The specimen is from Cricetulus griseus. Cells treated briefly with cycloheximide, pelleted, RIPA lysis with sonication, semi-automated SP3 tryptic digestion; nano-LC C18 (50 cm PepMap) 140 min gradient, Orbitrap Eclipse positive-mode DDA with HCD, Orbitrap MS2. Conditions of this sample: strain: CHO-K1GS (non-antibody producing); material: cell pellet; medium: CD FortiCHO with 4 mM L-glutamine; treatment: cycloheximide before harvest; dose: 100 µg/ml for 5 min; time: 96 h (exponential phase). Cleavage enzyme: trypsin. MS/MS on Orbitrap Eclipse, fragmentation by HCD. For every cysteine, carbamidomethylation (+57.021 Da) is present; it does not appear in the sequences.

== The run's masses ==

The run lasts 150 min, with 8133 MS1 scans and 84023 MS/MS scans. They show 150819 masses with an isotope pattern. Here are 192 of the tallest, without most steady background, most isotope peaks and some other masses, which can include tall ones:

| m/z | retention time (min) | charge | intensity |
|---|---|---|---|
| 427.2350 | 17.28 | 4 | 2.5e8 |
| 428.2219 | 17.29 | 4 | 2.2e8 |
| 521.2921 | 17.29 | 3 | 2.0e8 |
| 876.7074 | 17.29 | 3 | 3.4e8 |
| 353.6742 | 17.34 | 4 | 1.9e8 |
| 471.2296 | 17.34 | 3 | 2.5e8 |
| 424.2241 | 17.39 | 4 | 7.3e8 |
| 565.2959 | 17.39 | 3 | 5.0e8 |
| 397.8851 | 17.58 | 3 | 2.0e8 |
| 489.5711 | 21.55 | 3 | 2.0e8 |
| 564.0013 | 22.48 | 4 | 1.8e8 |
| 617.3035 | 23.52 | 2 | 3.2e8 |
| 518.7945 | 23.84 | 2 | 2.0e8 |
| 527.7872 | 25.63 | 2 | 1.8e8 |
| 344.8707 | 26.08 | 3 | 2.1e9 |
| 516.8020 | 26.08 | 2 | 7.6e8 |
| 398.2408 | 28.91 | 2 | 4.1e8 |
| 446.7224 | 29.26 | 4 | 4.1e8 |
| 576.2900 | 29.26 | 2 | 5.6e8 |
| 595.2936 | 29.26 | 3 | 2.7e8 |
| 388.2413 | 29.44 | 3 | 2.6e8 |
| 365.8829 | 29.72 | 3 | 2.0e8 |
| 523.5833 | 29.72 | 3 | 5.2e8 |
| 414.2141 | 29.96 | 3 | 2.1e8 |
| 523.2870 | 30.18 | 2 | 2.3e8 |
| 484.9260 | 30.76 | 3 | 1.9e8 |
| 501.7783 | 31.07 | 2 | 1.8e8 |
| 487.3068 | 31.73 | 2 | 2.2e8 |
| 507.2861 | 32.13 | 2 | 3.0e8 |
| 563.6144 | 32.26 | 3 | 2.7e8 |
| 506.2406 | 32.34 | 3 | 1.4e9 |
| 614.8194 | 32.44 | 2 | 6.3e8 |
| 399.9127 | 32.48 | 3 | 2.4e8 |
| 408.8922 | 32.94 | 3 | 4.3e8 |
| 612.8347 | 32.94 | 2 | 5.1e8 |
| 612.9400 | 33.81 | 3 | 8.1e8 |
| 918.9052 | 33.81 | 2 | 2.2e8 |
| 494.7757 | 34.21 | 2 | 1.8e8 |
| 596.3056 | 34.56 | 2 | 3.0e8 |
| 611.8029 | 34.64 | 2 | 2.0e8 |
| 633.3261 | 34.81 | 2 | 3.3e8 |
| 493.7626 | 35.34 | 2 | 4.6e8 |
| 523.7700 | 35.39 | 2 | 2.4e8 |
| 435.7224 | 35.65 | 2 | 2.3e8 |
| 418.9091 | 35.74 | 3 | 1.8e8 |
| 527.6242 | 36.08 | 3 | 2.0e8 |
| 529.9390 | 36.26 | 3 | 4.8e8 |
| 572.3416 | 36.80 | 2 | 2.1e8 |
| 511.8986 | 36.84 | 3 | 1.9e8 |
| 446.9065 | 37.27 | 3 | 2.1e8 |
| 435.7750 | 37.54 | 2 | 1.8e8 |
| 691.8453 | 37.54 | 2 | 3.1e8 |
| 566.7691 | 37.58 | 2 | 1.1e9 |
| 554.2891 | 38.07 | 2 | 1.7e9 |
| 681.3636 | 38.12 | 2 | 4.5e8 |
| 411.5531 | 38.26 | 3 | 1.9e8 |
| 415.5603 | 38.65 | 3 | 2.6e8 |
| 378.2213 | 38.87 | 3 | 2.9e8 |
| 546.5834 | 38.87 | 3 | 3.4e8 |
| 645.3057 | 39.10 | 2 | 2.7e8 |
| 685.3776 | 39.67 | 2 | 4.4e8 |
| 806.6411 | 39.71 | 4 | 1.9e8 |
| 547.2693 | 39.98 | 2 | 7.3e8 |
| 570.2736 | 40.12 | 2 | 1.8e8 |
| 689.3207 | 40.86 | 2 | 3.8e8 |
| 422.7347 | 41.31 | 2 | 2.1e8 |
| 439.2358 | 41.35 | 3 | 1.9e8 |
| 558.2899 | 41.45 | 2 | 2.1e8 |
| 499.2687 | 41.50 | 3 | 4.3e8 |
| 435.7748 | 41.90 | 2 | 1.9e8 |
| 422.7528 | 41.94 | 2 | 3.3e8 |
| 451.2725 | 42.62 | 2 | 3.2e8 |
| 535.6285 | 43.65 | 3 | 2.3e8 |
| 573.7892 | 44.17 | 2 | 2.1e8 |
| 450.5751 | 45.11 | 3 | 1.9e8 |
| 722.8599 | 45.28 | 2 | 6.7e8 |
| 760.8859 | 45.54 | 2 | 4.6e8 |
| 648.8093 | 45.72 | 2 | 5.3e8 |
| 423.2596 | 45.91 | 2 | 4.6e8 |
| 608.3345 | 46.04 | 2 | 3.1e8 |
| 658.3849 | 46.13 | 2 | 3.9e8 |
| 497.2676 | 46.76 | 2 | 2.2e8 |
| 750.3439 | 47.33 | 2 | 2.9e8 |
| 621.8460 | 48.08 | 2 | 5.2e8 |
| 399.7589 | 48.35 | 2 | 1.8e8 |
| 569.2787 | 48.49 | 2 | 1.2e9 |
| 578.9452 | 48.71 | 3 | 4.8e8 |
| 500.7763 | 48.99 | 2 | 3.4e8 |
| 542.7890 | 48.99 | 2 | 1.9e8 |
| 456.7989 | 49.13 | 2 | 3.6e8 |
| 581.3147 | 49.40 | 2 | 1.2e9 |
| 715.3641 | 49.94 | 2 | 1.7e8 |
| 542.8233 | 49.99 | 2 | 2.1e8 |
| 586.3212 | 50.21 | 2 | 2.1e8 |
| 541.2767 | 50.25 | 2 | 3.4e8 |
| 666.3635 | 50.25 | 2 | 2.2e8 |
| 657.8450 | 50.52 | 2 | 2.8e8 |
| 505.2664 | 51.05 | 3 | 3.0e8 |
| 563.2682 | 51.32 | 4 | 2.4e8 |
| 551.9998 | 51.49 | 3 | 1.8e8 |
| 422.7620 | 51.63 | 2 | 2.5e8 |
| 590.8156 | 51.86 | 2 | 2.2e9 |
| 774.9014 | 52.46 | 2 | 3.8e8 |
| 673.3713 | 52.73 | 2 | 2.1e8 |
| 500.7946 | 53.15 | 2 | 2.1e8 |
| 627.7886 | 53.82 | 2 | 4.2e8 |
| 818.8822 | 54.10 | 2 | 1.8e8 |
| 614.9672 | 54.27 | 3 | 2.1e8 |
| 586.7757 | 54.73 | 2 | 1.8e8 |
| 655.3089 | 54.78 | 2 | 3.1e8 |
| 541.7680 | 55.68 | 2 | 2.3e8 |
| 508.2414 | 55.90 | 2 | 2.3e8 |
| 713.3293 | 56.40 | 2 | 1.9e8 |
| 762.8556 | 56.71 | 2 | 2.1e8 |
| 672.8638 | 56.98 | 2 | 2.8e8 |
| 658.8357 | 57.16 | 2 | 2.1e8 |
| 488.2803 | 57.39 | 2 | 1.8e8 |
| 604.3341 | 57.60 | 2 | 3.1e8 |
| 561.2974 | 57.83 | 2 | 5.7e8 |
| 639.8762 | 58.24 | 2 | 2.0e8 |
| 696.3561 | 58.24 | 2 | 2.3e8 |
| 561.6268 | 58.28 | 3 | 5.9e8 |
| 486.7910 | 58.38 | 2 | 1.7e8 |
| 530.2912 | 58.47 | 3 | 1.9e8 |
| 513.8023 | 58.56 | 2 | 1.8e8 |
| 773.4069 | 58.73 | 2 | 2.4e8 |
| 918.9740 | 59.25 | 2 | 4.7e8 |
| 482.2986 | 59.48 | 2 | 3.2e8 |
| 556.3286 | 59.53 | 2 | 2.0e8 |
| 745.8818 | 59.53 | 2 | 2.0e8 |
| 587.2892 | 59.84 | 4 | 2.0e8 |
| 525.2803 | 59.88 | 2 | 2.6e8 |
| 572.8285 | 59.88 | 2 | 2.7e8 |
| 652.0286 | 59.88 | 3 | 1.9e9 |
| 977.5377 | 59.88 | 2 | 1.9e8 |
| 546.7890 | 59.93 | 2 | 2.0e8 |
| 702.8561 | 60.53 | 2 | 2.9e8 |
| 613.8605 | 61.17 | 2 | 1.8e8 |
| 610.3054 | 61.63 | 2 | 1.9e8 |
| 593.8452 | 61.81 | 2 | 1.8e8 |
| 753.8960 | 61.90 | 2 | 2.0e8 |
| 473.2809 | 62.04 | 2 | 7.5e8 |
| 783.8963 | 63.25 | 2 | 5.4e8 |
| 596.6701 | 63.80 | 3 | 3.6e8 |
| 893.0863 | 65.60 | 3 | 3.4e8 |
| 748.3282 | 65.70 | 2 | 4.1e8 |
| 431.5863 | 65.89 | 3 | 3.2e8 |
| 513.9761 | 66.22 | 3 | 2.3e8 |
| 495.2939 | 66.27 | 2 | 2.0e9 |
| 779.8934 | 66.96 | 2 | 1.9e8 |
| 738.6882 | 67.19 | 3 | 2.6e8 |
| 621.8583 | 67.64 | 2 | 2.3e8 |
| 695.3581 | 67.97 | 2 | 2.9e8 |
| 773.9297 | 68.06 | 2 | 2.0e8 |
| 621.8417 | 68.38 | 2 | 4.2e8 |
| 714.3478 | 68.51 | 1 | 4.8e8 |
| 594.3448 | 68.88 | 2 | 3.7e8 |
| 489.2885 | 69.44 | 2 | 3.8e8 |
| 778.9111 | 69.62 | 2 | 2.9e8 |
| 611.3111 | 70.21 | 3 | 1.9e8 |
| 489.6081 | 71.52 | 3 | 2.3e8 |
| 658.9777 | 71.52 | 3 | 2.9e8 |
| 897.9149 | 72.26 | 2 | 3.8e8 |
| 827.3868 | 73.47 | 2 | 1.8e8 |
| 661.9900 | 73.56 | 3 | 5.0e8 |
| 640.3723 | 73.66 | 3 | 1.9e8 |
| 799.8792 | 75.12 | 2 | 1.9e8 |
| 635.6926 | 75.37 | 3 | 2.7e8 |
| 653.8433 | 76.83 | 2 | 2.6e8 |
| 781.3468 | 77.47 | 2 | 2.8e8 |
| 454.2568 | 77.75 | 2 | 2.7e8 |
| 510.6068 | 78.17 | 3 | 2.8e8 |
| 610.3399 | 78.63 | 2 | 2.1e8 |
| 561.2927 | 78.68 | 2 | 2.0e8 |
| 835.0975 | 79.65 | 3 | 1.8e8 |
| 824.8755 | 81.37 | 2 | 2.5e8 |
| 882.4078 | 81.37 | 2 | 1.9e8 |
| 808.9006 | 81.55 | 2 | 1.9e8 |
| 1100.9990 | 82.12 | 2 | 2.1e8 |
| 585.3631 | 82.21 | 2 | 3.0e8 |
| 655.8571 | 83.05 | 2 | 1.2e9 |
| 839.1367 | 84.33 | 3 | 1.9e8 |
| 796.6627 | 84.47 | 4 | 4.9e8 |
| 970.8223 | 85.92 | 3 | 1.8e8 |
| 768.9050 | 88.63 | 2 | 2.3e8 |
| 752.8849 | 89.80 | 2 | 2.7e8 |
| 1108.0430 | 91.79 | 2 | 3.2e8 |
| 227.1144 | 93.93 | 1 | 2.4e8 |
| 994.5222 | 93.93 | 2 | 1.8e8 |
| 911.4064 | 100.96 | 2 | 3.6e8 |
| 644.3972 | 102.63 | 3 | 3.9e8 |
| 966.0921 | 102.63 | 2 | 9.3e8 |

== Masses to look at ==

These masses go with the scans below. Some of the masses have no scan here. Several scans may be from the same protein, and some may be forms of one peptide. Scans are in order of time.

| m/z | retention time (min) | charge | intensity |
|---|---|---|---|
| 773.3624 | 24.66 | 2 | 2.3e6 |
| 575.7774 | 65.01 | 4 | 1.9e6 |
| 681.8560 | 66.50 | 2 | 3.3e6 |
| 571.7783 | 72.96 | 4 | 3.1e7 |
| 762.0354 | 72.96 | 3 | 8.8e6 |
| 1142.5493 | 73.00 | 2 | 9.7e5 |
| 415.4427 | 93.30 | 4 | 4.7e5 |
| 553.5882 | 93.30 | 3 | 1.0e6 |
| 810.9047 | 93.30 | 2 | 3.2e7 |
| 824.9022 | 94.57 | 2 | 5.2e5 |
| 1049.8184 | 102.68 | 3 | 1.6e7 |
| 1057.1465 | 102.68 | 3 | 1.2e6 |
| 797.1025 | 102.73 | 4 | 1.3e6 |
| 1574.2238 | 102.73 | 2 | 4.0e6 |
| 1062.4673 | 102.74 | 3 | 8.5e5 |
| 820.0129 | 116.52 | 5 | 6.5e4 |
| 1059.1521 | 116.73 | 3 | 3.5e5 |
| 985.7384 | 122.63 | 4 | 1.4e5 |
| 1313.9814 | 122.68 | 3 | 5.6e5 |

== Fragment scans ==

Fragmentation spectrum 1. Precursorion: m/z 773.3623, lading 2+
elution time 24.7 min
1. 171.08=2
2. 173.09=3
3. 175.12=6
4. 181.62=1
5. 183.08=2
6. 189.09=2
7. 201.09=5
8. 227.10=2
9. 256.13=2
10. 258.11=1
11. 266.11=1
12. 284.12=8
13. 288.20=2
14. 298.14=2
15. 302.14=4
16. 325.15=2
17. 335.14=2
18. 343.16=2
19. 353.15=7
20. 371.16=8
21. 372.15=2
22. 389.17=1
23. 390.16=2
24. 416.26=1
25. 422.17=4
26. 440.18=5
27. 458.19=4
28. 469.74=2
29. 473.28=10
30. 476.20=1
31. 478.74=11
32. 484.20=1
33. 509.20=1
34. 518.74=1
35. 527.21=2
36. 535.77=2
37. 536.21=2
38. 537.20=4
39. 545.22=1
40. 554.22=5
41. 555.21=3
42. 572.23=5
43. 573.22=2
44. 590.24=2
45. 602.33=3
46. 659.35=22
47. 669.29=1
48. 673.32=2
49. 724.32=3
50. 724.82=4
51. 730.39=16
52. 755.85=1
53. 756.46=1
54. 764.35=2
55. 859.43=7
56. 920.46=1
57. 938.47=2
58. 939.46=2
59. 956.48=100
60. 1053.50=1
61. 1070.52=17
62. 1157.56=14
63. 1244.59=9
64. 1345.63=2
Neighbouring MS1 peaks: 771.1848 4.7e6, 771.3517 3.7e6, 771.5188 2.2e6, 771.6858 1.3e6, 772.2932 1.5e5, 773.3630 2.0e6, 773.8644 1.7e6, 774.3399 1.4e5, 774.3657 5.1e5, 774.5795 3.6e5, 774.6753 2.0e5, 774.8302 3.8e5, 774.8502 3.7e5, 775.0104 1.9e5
Identified fragments: 175.12: y1 +R, 288.20: y2 +I, 416.26: y3 +Q, 473.28: y4 +G, 602.33: y5 +E, 659.35: y6 +G, 730.39: y7 +A, 859.43: y8 +E, 956.48: y9 +P, 478.74: y9++, 1070.52: y10 +N, 535.77: y10++, 1157.56: y11 +S, 1244.59: y12 +S, 1345.63: y13 +T, 673.32: y13++, 201.09: b2 +EA, 302.14: b3 +T, 389.17: b4 +S, 476.20: b5 +S, 590.24: b6 +N, 938.47: y9-H2O, 939.46: y9-NH3, 469.74: y9-H2O++, 1053.50: y10-NH3, 183.08: b2-H2O, 284.12: b3-H2O, 371.16: b4-H2O, 458.19: b5-H2O, 572.23: b6-H2O, 573.22: b6-NH3, 669.29: b7-H2O, 173.09: a2, 764.35: prec-H2O++, 171.08: int(TS-H2O), 189.09: int(TS), 227.10: int(PE), 258.11: int(EAG), 298.14: int(PEA), 372.15: int(GEGQ), 390.16: int(TSSN), 484.20: int(PEAGE)
Leading candidate: EATSSNPEAGEGQIR - 99%

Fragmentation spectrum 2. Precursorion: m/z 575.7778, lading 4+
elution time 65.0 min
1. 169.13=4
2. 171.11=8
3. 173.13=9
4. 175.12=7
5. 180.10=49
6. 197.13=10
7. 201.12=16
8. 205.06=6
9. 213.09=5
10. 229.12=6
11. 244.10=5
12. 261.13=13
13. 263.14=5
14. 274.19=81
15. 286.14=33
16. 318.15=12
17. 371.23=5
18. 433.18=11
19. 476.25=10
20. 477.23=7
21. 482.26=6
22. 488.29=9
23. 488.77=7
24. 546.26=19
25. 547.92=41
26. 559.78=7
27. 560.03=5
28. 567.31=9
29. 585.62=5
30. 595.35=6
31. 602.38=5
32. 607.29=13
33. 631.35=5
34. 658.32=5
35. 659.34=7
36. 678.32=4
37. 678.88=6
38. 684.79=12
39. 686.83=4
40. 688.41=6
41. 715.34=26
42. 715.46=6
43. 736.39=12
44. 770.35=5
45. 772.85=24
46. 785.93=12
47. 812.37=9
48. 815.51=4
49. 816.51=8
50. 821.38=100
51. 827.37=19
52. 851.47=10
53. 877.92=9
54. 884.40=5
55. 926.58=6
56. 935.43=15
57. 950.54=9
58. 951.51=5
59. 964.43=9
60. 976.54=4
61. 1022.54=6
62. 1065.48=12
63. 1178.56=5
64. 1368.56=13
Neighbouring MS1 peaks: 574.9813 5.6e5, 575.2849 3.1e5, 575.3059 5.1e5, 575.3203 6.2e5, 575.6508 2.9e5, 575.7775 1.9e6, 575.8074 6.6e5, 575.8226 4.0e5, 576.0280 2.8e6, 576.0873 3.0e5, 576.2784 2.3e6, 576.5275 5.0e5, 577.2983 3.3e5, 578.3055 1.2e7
Identified fragments: 175.12: y1 +R, 274.19: y2 +V, 476.25: y4 +SD, 607.29: y5 +M, 770.35: y6 +Y, 827.37: y7 +G, 964.43: y8 +H, 1065.48: y9 +T, 1178.56: y10 +L, 658.32: y11++ +H, 686.83: y12++ +G, 715.34: y13++ +G, 477.23: y13+++, 772.85: y14++ +D, 821.38: y15++ +P, 547.92: y15+++, 877.92: y16++ +L, 585.62: y16+++, 935.43: y17++ +D, 261.13: b2 +IM(+15.99), 318.15: b3 +G, 546.26: b5 +LD, 659.34: b6 +L, 812.37: y15-H2O++, 197.13: b2-CH4SO, 482.26: b5-CH4SO, 595.35: b6-CH4SO, 631.35: a6, 559.78: prec-CH4SO++++, 171.11: int(GL), 201.12: int(LD-CO), 205.06: int(M(+15.99)G), 213.09: int(PD), 229.12: int(LD), 286.14: int(GLD), 433.18: int(M(+15.99)GLD), 560.03: prec-CH4SO++++ isotope
Leading candidate: IM(+15.99)GLDLPDGGHLTHGYMSDVR - 99%

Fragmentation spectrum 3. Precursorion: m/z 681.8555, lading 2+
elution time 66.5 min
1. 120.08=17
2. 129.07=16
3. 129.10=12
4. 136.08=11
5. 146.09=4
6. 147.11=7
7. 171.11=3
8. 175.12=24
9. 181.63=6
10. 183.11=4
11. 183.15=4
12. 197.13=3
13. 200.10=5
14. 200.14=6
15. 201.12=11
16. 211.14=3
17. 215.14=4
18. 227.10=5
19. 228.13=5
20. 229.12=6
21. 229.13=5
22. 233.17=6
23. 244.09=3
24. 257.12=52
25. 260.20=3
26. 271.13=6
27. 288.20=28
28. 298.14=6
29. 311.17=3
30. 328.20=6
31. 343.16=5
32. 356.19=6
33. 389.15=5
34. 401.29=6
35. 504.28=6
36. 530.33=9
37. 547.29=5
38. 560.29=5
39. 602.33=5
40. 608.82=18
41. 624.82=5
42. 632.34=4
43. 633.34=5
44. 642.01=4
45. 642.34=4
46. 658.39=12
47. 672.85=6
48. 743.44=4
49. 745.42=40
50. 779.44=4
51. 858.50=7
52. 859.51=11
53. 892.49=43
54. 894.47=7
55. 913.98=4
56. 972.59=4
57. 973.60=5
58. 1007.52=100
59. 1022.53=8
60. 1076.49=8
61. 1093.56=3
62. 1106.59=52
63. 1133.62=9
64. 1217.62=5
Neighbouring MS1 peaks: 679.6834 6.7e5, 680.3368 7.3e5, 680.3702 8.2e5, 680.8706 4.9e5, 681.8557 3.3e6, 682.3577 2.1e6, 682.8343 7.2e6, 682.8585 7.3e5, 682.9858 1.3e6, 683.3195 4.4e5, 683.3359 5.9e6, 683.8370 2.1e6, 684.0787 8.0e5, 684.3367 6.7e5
Identified fragments: 175.12: y1 +R, 288.20: y2 +I, 401.29: y3 +L, 530.33: y4 +E, 658.39: y5 +Q, 745.42: y6 +S, 892.49: y7 +F, 1007.52: y8 +D, 1106.59: y9 +V, 129.07: b2 +GA, 257.12: b3 +Q, 356.19: b4 +V, 1217.62: y10-NH3, 608.82: y10-H2O++, 229.13: a3, 328.20: a4, 672.85: prec-H2O++, 200.10: int(AQ), 200.14: int(QV-CO), 228.13: int(QV), 343.16: int(QVD), 120.08: imm. F
Leading candidate: GAQVDFSQELIR - 99%
Looks chimeric with: VECILLQSEIR, charge 2, m/z 680.37; its peaks: 229.12: b2, 389.15: b3, 504.28: y4, 632.34: y5, 858.50: y7

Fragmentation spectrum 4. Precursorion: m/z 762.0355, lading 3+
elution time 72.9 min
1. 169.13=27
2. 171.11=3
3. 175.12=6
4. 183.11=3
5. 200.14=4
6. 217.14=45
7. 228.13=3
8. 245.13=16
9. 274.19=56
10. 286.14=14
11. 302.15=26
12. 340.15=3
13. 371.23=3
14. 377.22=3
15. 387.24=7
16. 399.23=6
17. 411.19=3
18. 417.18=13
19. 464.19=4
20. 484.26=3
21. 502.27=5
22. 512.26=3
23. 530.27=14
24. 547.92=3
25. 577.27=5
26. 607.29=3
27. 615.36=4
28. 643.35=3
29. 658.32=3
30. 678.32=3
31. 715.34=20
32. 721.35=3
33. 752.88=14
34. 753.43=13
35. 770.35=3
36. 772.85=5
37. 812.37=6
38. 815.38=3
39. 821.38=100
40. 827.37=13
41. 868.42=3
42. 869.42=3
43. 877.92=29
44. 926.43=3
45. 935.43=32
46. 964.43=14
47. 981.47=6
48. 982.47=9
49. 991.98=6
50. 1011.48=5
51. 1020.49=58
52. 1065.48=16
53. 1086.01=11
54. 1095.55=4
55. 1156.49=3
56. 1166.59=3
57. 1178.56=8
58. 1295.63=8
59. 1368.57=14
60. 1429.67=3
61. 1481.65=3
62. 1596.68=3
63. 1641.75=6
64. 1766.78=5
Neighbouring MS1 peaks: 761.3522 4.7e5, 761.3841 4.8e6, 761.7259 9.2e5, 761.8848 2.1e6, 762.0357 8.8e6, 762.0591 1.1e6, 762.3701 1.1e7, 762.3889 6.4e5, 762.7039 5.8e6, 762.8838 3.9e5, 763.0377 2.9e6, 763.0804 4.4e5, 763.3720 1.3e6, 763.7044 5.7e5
Compared with scan 2, this peptide measures about 16.00 Da lighter. Shared peaks include that scan's y9, y10, y11++, y13++, y14++, y15++, y16++ and y17++. Shifted by that mass: scan 2's b2 to 245.13, b3 to 302.15, b5 to 530.27, b6 to 643.35.
Identified fragments: 175.12: y1 +R, 274.19: y2 +V, 607.29: y5 +MSD, 770.35: y6 +Y, 827.37: y7 +G, 964.43: y8 +H, 1065.48: y9 +T, 1178.56: y10 +L, 658.32: y11++ +H, 1429.67: y13 +GG, 715.34: y13++, 772.85: y14++ +D, 1641.75: y15 +P, 821.38: y15++, 877.92: y16++ +L, 935.43: y17++ +D, 991.98: y18++ +L, 1020.49: y19++ +G, 1086.01: y20++ +M, 245.13: b2 +IM, 302.15: b3 +G, 530.27: b5 +LD, 643.35: b6 +L, 812.37: y15-H2O++, 926.43: y17-H2O++, 1011.48: y19-H2O++, 512.26: b5-H2O, 217.14: a2, 502.27: a5, 615.36: a6, 171.11: int(GL), 286.14: int(GLD), 399.23: int(GLDL), 417.18: int(MGLD), 464.19: int(PDGGH), 577.27: int(PDGGHL)
Leading candidate: IMGLDLPDGGHLTHGYMSDVR - 99%

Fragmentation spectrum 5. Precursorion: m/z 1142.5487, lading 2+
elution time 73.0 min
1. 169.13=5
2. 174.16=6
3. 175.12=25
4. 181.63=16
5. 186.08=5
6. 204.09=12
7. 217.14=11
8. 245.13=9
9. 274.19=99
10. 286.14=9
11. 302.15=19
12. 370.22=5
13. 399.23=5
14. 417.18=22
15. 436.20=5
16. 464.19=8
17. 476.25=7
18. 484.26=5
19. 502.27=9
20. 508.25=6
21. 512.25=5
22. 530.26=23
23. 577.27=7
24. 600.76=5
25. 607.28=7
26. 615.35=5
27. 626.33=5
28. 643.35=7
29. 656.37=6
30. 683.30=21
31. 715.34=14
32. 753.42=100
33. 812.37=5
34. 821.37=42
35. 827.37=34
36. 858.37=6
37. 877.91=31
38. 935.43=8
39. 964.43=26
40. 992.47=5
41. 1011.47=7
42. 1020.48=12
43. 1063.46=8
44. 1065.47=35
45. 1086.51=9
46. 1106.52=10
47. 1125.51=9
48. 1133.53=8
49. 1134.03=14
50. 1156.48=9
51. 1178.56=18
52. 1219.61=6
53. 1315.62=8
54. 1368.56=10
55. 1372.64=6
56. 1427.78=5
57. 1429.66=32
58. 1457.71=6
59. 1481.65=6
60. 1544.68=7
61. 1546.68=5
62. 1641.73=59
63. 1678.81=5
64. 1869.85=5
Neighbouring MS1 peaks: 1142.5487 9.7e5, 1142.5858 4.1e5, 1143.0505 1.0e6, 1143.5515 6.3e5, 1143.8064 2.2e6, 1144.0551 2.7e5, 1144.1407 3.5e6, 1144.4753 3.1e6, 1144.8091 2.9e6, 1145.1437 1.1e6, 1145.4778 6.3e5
The same neutral mass as scan 4, at another charge and at about the same time. Recurring here: scan 4's y10, y13, y13++, y15, y15++, y16++, y17++ and y19++.
Identified fragments: 175.12: y1 +R, 274.19: y2 +V, 476.25: y4 +SD, 607.28: y5 +M, 827.37: y7 +GY, 964.43: y8 +H, 1065.47: y9 +T, 1178.56: y10 +L, 1315.62: y11 +H, 1372.64: y12 +G, 1429.66: y13 +G, 715.34: y13++, 1544.68: y14 +D, 1641.73: y15 +P, 821.37: y15++, 877.91: y16++ +L, 1869.85: y17 +D, 935.43: y17++, 1020.48: y19++ +GL, 245.13: b2 +IM, 302.15: b3 +G, 530.26: b5 +LD, 643.35: b6 +L, 1106.52: b11, 1219.61: b12 +L, 1457.71: b14 +TH, 812.37: y15-H2O++, 1011.47: y19-H2O++, 512.25: b5-H2O, 217.14: a2, 502.27: a5, 615.35: a6, 1133.53: prec-H2O++, 1134.03: prec-NH3++, 286.14: int(GLD), 399.23: int(GLDL), 417.18: int(MGLD), 464.19: int(PDGGH), 577.27: int(PDGGHL)
Leading candidate: IMGLDLPDGGHLTHGYMSDVR - 99%

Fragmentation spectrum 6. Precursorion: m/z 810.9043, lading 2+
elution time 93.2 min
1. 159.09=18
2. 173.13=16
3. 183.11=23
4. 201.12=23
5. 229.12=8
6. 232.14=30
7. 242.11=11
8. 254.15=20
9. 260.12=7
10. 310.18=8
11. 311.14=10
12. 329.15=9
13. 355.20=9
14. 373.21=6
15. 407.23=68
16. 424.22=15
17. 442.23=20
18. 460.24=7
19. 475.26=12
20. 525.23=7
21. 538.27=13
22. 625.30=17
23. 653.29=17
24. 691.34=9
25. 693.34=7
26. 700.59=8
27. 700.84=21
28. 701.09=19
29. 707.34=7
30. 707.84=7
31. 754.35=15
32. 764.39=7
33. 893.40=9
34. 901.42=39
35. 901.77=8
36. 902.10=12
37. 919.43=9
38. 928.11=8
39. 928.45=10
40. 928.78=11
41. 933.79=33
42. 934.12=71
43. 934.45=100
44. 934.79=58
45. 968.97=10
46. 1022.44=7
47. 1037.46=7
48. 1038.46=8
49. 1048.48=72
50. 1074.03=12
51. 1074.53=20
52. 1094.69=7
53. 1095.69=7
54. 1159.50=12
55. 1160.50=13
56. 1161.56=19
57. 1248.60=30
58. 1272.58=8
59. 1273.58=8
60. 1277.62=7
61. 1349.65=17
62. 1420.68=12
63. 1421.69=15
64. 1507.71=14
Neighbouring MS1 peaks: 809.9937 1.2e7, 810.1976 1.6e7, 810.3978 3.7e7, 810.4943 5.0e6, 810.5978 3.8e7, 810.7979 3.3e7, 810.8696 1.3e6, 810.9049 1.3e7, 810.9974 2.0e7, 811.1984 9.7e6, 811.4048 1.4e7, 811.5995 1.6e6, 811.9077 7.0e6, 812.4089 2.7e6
Identified fragments: 310.18: y2 +YK, 407.23: y3 +P, 538.27: y4 +M, 625.30: y5 +S, 754.35: y6 +E, 901.42: y7 +F, 1048.48: y8 +F, 1161.56: y9 +I, 1248.60: y10 +S, 1349.65: y11 +T, 1420.68: y12 +A, 1507.71: y13 +S, 201.12: b2 +IS, 373.21: b4 +AT, 460.24: b5 +S, 183.11: b2-H2O, 254.15: b3-H2O, 355.20: b4-H2O, 442.23: b5-H2O, 173.13: a2, 242.11: int(SAT-H2O), 260.12: int(SAT), 1421.69: y12 isotope
Leading candidate: ISATSIFFESMPYK - 99%
Looks chimeric with: LDSSEVGYWVLPPSQDQPLVEANHLLHESDTDKDGR, charge 5, m/z 810.20; its peaks: 229.12: b2, 232.14: y2, 475.26: y4, 691.34: y6, 893.40: y8, 1022.44: y9, 1037.46: b9, 1159.50: y10, 1272.58: y11

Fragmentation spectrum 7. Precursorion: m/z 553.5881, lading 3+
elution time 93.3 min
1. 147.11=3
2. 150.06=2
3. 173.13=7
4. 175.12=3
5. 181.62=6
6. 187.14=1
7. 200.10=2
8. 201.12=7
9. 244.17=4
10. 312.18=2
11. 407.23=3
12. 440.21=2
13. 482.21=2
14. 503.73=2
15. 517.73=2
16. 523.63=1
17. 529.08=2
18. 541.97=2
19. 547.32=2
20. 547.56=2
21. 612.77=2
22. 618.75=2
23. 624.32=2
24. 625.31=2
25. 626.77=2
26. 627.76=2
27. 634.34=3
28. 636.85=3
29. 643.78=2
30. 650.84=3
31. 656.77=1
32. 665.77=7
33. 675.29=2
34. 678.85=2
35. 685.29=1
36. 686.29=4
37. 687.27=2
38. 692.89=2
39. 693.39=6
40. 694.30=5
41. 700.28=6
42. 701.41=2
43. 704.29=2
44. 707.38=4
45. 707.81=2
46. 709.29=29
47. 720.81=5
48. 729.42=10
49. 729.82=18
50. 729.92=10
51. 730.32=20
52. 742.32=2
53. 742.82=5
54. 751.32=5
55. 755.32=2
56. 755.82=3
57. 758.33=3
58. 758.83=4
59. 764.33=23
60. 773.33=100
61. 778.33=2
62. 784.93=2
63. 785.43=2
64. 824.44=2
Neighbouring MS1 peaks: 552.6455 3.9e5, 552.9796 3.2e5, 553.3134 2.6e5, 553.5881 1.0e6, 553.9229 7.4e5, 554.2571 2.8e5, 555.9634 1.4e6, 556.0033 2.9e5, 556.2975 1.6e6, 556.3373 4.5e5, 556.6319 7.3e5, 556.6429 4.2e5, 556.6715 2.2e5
Against scan 6, the neutral mass is about 37.95 Da heavier. Recurring here: that scan's b2, y3 and y5.
Identified fragments: 147.11: y1 +K, 407.23: y3 +PY, 625.31: y5 +SM, 643.78: y10++, 694.30: y11++ +T, 729.82: y12++ +A, 773.33: y13++ +S, 201.12: b2 +IS, 685.29: y11-H2O++, 720.81: y12-H2O++, 764.33: y13-H2O++, 173.13: a2, 244.17: a3, 730.32: y12++ isotope
Leading candidate: ISATSIFFESMPYK with a calcium ion in place of two protons (+37.947 Da); the site is not settled - 90%

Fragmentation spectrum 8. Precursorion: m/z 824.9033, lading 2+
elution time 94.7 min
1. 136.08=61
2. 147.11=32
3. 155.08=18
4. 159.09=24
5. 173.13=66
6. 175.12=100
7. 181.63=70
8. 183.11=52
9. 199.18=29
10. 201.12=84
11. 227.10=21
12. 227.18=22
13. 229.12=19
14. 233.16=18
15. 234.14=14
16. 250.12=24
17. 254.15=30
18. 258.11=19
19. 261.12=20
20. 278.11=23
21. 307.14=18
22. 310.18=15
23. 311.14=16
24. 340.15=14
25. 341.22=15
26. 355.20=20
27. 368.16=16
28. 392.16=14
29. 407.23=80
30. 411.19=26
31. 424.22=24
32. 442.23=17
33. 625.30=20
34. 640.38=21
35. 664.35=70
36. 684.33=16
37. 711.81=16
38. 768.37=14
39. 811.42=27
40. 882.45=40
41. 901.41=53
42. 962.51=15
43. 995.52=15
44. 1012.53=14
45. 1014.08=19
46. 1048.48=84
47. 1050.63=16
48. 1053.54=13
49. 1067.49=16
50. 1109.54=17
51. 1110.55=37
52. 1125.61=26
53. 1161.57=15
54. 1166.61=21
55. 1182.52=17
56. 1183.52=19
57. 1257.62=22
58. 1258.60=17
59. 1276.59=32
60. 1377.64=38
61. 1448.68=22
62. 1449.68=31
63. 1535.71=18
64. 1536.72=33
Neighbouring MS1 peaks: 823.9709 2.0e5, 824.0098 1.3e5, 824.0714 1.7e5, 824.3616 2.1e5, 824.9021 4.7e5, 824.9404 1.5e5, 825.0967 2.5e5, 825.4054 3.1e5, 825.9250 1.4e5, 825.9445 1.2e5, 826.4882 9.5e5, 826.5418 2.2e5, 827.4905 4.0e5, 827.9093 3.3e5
Compared with scan 6, this peptide measures about 28.00 Da heavier. Shared peaks include that scan's b2, y2, y3, y5, y7, y8 and y9. Shifted by that mass: that scan's y10 to 1276.59, y11 to 1377.64, y12 to 1448.68, y13 to 1535.71.
Identified fragments: 147.11: y1 +K, 310.18: y2 +Y, 407.23: y3 +P, 625.30: y5 +SM, 901.41: y7 +FE, 1048.48: y8 +F, 1161.57: y9 +I, 1276.59: y10 +S(+27.99), 1377.64: y11 +T, 1448.68: y12 +A, 1535.71: y13 +S, 201.12: b2 +IS, 183.11: b2-H2O, 254.15: b3-H2O, 355.20: b4-H2O, 173.13: a2, 136.08: imm. Y, 1449.68: y12 isotope
Leading candidate: ISATS(+27.99)IFFESMPYK - 90%

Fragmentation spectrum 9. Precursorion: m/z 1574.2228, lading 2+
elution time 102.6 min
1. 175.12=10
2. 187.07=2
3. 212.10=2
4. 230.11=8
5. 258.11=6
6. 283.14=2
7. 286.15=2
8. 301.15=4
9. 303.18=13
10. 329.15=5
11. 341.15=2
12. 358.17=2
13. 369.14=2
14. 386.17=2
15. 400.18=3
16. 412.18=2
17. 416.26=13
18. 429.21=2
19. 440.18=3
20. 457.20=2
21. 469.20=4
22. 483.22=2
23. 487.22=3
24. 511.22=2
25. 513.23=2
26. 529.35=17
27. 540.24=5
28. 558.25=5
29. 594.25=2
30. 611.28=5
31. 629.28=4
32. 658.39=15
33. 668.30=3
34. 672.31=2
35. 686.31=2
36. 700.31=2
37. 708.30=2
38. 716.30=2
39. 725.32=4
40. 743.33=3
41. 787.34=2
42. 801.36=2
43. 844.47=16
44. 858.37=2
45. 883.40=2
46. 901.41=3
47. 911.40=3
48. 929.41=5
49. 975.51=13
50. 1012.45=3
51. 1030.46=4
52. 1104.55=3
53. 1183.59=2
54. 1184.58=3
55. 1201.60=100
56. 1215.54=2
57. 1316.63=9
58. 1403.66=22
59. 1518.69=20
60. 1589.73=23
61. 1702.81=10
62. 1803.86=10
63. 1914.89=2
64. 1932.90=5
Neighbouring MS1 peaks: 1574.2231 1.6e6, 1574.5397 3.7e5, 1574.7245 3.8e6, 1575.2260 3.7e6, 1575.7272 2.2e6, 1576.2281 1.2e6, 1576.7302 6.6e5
Identified fragments: 175.12: y1 +R, 303.18: y2 +Q, 416.26: y3 +L, 529.35: y4 +L, 658.39: y5 +E, 844.47: y6 +W, 975.51: y7 +M, 1104.55: y8 +E, 1201.60: y9 +P, 1316.63: y10 +D, 1403.66: y11 +S, 1518.69: y12 +D, 1589.73: y13 +A, 1702.81: y14 +L, 1803.86: y15 +T, 1932.90: y16 +E, 230.11: b2 +TQ, 301.15: b3 +A, 358.17: b4 +G, 487.22: b5 +E, 558.25: b6 +A, 629.28: b7 +A, 686.31: b8 +G, 743.33: b9 +G, 929.41: b10 +W, 1030.46: b11 +T, 1215.54: b13 +GQ, 286.15: y2-NH3, 1183.59: y9-H2O, 1184.58: y9-NH3, 1914.89: y16-H2O, 212.10: b2-H2O, 283.14: b3-H2O, 341.15: b4-NH3, 469.20: b5-H2O, 540.24: b6-H2O, 611.28: b7-H2O, 668.30: b8-H2O, 725.32: b9-H2O, 911.40: b10-H2O, 1012.45: b11-H2O, 901.41: a10, 187.07: int(GE), 258.11: int(QE), 329.15: int(AGEA), 386.17: int(QAGE), 429.21: int(WEL)
Leading candidate: TQAGEAAGGWTGQETLADSDPEMWELLQR - 99%

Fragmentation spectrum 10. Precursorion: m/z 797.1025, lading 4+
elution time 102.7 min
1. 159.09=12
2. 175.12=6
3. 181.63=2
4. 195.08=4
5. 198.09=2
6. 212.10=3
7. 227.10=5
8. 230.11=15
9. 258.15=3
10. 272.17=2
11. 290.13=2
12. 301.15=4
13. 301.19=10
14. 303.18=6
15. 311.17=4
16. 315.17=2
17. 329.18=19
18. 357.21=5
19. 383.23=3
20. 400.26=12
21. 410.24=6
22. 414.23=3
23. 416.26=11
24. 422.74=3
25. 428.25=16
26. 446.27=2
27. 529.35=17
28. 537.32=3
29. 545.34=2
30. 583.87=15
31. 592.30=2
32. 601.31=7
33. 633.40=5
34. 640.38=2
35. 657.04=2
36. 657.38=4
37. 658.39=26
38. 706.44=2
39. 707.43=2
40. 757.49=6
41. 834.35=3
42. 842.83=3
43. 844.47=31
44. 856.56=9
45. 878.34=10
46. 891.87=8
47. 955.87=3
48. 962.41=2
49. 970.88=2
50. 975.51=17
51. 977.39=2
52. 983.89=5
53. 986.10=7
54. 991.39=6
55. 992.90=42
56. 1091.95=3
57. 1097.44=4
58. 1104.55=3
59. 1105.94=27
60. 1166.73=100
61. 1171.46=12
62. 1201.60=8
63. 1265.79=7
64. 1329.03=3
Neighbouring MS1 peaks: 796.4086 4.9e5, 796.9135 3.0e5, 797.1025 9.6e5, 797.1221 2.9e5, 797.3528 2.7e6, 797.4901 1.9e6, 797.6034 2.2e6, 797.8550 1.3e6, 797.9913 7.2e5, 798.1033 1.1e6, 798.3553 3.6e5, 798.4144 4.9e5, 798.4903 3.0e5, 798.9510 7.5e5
Identified fragments: 175.12: y1 +R, 303.18: y2 +Q, 416.26: y3 +L, 529.35: y4 +L, 658.39: y5 +E, 844.47: y6 +W, 422.74: y6++, 975.51: y7 +M, 1104.55: y8 +E, 1201.60: y9 +P, 601.31: y9++, 230.11: b2 +TQ, 301.15: b3 +A, 640.38: y5-H2O, 414.23: y6-NH3++, 592.30: y9-H2O++, 212.10: b2-H2O, 159.09: imm. W
Leading candidate: TQAGEAAGGWTGQETLADSDPEMWELLQR and a calcium ion in place of two protons (+37.947 Da), position not fixed by the fragments - 40%

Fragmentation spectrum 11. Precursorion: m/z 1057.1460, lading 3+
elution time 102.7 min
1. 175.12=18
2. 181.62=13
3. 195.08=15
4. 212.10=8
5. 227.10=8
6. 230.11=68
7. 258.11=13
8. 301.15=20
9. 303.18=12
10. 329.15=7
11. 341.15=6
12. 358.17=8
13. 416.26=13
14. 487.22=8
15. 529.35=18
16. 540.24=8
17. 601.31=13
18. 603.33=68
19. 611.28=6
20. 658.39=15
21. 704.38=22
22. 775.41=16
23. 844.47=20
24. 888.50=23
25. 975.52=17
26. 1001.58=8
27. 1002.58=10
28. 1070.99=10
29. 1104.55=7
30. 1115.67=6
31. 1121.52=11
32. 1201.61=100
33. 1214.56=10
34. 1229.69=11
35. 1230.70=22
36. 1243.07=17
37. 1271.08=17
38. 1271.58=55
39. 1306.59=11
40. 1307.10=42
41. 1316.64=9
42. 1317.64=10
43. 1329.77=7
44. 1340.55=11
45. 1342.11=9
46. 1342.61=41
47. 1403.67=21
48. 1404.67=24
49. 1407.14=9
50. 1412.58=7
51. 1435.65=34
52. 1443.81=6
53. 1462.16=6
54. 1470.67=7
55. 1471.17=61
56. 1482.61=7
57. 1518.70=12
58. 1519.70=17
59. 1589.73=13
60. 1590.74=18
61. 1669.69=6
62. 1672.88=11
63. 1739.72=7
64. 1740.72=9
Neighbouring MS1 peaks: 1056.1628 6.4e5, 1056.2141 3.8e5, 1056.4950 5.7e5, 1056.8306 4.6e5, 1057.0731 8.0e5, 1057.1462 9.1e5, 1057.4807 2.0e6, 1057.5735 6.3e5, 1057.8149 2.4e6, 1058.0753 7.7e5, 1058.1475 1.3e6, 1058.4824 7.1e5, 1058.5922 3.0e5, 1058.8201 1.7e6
Relative to scan 9, this peptide measures about 21.99 Da heavier. The peaks in common include that scan's y6, y7, y8, y9, y10, y11, y12 and y13.
Identified fragments: 175.12: y1 +R, 303.18: y2 +Q, 416.26: y3 +L, 529.35: y4 +L, 658.39: y5 +E, 844.47: y6 +W, 975.52: y7 +M, 1104.55: y8 +E, 1201.61: y9 +P, 601.31: y9++, 1316.64: y10 +D, 1403.67: y11 +S, 1518.70: y12 +D, 1589.73: y13 +A, 1271.08: y22++, 1306.59: y23++ +A, 1342.11: y24++ +A, 1470.67: y27++ +AGE, 230.11: b2 +TQ, 301.15: b3 +A, 358.17: b4 +G, 487.22: b5 +E, 212.10: b2-H2O, 341.15: b4-NH3, 540.24: b6-H2O, 611.28: b7-H2O, 227.10: int(PE), 258.11: int(AGE), 329.15: int(AGEA), 1317.64: y10 isotope, 1404.67: y11 isotope, 1519.70: y12 isotope, 1590.74: y13 isotope
Leading candidate: TQAGEAAGGWTGQETLADSDPEMWELLQR with a sodium ion in place of a proton (+21.982 Da); the site is not settled - 90%

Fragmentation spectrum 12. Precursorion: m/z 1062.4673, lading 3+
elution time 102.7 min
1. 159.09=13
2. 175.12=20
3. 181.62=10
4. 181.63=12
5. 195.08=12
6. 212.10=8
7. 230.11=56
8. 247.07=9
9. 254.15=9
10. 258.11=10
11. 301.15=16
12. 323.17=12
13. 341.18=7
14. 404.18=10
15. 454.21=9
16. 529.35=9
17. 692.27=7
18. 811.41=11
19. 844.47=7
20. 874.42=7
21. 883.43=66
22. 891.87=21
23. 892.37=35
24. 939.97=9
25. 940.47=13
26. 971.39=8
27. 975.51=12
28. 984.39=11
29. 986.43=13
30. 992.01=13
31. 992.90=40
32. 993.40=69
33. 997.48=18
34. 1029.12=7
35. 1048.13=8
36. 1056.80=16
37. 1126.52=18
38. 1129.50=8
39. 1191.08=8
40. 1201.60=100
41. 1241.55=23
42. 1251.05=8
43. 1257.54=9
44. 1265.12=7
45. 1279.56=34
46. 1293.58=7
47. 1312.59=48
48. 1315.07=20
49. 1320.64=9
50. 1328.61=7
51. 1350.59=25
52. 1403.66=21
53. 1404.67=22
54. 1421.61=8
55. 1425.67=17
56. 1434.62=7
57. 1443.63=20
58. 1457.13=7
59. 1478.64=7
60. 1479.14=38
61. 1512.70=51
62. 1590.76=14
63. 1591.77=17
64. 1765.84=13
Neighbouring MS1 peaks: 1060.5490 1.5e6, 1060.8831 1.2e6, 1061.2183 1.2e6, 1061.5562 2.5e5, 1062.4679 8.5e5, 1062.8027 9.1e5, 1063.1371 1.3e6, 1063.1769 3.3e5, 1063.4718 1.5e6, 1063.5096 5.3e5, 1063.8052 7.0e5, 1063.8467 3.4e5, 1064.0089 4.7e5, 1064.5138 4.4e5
Identified fragments: 175.12: y1 +R, 529.35: y4 +LLQ, 844.47: y6 +WE, 975.51: y7 +M, 1201.60: y9 +PE, 1403.66: y11 +SD, 1478.64: y27++, 230.11: b2 +TQ, 301.15: b3 +A, 1241.55: y21-H2O++, 1434.62: y26-NH3++, 212.10: b2-H2O, 1056.80: prec-NH3+++, 258.11: int(AGE), 159.09: imm. W, 1404.67: y11 isotope
Leading candidate: TQAGEAAGGWTGQETLADSDPEMWELLQR with a calcium ion in place of two protons (+37.947 Da) (unlocalised) - 40%

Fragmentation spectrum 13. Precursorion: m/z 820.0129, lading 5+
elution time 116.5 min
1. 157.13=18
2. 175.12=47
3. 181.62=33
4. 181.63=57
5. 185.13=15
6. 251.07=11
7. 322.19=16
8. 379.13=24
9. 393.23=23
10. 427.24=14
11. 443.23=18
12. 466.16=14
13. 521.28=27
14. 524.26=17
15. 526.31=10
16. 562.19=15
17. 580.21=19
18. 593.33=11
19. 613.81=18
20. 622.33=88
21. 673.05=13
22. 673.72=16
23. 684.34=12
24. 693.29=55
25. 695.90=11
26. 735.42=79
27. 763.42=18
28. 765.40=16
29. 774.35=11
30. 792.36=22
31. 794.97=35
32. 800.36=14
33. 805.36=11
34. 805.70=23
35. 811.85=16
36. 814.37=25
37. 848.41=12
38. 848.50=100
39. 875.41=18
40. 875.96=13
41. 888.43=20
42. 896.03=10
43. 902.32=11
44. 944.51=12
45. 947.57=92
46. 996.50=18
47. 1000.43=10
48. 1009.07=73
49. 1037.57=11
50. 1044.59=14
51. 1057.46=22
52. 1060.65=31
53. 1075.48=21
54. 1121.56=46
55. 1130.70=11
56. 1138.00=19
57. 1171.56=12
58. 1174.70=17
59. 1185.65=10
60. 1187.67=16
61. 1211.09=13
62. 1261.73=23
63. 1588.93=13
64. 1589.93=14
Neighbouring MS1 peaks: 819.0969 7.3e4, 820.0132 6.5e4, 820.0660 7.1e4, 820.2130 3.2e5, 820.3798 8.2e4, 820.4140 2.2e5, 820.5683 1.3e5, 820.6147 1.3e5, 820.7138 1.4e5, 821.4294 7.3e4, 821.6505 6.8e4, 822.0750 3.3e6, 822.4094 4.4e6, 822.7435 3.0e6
Identified fragments: 175.12: y1 +R, 524.26: y4 +PHD, 765.40: y6 +LQ, 875.96: y16++, 1121.56: y21++, 185.13: b2 +AL, 875.41: b8, 1171.56: b11 +PAQ, 157.13: a2
Leading candidate: ALEAFDLDPAQWGVNVQPYSGSPANLAAYTALLQPHDR - 60%

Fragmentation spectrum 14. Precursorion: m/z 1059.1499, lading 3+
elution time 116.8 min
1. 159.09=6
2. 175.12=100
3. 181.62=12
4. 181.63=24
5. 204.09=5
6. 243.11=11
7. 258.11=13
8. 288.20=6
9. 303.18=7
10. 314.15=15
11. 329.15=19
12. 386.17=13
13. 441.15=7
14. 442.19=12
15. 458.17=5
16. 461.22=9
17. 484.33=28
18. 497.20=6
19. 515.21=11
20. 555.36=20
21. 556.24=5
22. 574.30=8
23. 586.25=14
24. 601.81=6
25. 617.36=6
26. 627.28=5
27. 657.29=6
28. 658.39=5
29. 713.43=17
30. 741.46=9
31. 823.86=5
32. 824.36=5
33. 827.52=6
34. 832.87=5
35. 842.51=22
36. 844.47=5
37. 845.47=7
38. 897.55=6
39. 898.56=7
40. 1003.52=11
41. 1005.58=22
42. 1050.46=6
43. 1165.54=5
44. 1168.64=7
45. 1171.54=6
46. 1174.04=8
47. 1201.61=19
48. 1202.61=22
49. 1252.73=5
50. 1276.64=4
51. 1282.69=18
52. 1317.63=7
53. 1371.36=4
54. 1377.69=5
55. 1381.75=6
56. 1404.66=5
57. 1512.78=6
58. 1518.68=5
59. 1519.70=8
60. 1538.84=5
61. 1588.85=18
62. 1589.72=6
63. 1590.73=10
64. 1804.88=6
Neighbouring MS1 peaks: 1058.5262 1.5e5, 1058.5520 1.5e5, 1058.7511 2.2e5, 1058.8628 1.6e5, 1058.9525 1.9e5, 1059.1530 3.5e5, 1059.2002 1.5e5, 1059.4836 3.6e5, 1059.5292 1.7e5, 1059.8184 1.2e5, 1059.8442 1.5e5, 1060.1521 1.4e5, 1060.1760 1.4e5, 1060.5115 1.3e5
Identified fragments: 175.12: y1 +R, 303.18: y2 +Q, 658.39: y5 +ELL, 844.47: y6 +W, 1201.61: y9 +PEM, 1518.68: y12 +DSD, 1589.72: y13 +A, 258.11: b2 +(+27.99)-TQ, 329.15: b3 +A, 386.17: b4 +G, 515.21: b5 +E, 586.25: b6 +A, 657.29: b7 +A, 497.20: b5-H2O, 159.09: imm. W, 1202.61: y9 isotope, 1519.70: y12 isotope, 1590.73: y13 isotope
Leading candidate: (+27.99)-TQAGEAAGGWTGQETLADSDPEMWELLQR - 35%

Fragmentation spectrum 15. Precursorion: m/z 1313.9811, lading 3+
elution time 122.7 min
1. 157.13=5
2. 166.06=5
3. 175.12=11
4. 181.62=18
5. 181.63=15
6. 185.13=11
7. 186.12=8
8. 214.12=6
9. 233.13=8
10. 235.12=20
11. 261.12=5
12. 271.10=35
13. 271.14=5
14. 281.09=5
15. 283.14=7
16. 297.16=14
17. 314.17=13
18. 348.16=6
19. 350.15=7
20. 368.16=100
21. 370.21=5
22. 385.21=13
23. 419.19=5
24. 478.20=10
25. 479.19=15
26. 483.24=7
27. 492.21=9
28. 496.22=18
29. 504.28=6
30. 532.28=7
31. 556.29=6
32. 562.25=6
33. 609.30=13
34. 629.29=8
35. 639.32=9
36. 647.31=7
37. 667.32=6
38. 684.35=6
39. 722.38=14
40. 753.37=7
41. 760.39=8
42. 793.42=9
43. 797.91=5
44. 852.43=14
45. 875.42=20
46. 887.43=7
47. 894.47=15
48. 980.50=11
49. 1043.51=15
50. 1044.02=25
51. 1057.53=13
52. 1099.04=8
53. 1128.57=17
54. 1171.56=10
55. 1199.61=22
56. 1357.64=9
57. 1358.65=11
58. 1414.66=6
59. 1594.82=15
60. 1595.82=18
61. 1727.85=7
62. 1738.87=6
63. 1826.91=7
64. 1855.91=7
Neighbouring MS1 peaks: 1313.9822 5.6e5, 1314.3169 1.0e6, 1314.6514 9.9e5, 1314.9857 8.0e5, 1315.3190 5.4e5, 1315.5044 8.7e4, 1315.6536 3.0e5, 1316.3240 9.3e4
Identified fragments: 271.10: y2 +HD, 368.16: y3 +P, 496.22: y4 +Q, 609.30: y5 +L, 722.38: y6 +L, 793.42: y7 +A, 894.47: y8 +T, 1057.53: y9 +Y, 1128.57: y10 +A, 1199.61: y11 +A, 1594.82: y15, 797.91: y15++, 1738.87: y17 +GS, 185.13: b2 +AL, 314.17: b3 +E, 385.21: b4 +A, 532.28: b5 +F, 647.31: b6 +D, 760.39: b7 +L, 875.42: b8 +D, 1043.51: b10 +PA, 1171.56: b11 +Q, 1357.64: b12 +W, 1414.66: b13 +G, 350.15: y3-H2O, 478.20: y4-H2O, 479.19: y4-NH3, 629.29: b6-H2O, 157.13: a2, 504.28: a5, 186.12: int(VN-CO), 214.12: int(VN), 233.13: int(PY-CO), 235.12: int(PH), 261.12: int(PY), 271.14: int(GVN), 283.14: int(PAN), 297.16: int(PAQ), 348.16: int(EAF), 370.21: int(GVNV), 483.24: int(PAQW), 492.21: int(PYSGS), 639.32: int(PAQWGV), 1358.65: b12 isotope, 1595.82: y15 isotope
Leading candidate: ALEAFDLDPAQWGVNVQPYSGSPANLAAYTALLQPHD - 99%

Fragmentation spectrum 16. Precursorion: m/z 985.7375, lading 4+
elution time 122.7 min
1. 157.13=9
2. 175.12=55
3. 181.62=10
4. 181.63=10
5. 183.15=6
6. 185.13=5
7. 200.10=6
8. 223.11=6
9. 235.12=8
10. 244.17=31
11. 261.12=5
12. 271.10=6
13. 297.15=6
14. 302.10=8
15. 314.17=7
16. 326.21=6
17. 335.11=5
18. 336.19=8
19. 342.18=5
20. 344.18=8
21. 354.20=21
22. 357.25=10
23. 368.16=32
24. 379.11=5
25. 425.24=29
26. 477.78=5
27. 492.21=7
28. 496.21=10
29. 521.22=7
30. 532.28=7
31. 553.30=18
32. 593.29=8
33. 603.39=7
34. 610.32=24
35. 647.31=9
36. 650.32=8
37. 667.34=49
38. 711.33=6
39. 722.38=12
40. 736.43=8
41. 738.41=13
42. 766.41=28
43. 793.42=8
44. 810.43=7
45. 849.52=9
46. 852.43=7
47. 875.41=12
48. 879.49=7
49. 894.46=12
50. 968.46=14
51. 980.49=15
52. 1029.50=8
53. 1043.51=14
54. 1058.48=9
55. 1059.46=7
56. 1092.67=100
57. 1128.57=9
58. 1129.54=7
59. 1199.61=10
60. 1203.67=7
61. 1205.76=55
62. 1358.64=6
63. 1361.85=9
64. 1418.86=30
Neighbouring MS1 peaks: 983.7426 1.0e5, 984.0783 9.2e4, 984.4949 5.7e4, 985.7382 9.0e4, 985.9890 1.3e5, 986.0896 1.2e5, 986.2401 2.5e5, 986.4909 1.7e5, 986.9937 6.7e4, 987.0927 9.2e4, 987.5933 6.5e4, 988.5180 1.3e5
The same neutral mass as scan 15, in a different charge state and at about the same time. Shared peaks include that scan's y2, y3, y4, y6, y7, y8, y10 and y11.
Identified fragments: 271.10: y2 +HD, 368.16: y3 +P, 496.21: y4 +Q, 722.38: y6 +LL, 793.42: y7 +A, 894.46: y8 +T, 1128.57: y10 +AY, 1199.61: y11 +A, 185.13: b2 +AL, 314.17: b3 +E, 532.28: b5 +AF, 647.31: b6 +D, 875.41: b8 +LD, 1043.51: b10 +PA, 157.13: a2
Leading candidate: ALEAFDLDPAQWGVNVQPYSGSPANLAAYTALLQPHD - 90%

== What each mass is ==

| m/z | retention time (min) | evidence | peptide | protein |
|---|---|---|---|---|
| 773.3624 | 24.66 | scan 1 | EATSSNPEAGEGQIR | Isca2 |
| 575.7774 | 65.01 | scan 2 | IM(+15.99)GLDLPDGGHLTHGYMSDVR | Shmt2 |
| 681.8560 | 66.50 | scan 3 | GAQVDFSQELIR | Isca2 |
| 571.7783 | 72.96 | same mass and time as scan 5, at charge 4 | IMGLDLPDGGHLTHGYMSDVR | Shmt2 |
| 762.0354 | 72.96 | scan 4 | IMGLDLPDGGHLTHGYMSDVR | Shmt2 |
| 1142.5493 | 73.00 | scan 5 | IMGLDLPDGGHLTHGYMSDVR | Shmt2 |
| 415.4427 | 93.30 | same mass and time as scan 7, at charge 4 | ISATSIFFESMPYK + a calcium ion in place of two protons (+37.947 Da) (site open) | Shmt2 |
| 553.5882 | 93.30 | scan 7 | ISATSIFFESMPYK, carrying a calcium ion in place of two protons (+37.947 Da) at an undetermined site | Shmt2 |
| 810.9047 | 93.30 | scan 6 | ISATSIFFESMPYK | Shmt2 |
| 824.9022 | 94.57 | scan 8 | ISATS(+27.99)IFFESMPYK | Shmt2 |
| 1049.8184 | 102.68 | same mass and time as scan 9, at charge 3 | TQAGEAAGGWTGQETLADSDPEMWELLQR | Shmt2 |
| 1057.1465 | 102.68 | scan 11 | TQAGEAAGGWTGQETLADSDPEMWELLQR + a sodium ion in place of a proton (+21.982 Da) (site open) | Shmt2 |
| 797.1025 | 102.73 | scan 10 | TQAGEAAGGWTGQETLADSDPEMWELLQR and a calcium ion in place of two protons (+37.947 Da), position not fixed by the fragments (only a guess) | Shmt2, if the peptide is right |
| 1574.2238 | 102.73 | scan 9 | TQAGEAAGGWTGQETLADSDPEMWELLQR | Shmt2 |
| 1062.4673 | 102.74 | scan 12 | TQAGEAAGGWTGQETLADSDPEMWELLQR with a calcium ion in place of two protons (+37.947 Da); the site is not settled (only a guess) | Shmt2, if the peptide is right |
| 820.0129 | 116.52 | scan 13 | ALEAFDLDPAQWGVNVQPYSGSPANLAAYTALLQPHDR (uncertain) | Shmt2, if the peptide is right |
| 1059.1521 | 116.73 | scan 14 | (+27.99)-TQAGEAAGGWTGQETLADSDPEMWELLQR (only a guess) | Shmt2, if the peptide is right |
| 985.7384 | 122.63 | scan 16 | ALEAFDLDPAQWGVNVQPYSGSPANLAAYTALLQPHD | Shmt2 |
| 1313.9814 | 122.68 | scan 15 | ALEAFDLDPAQWGVNVQPYSGSPANLAAYTALLQPHD | Shmt2 |

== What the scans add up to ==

- Scans 1 and 3: 2 peptides of Iron-sulfur cluster assembly 2 homolog, mitochondrial (Isca2, G3I937). These scans cover residues 37-51 and 118-129 of its 159 residues.
- Scans 2, 4, 5, 6, 7, 8, 9, 11, 15 and 16: 4 peptides of Serine hydroxymethyltransferase (Shmt2, G3HW36). These scans cover residues 34-62, 123-159, 161-181 and 183-196 of its 504 residues. Scans 10, 12, 13 and 14 may belong here too.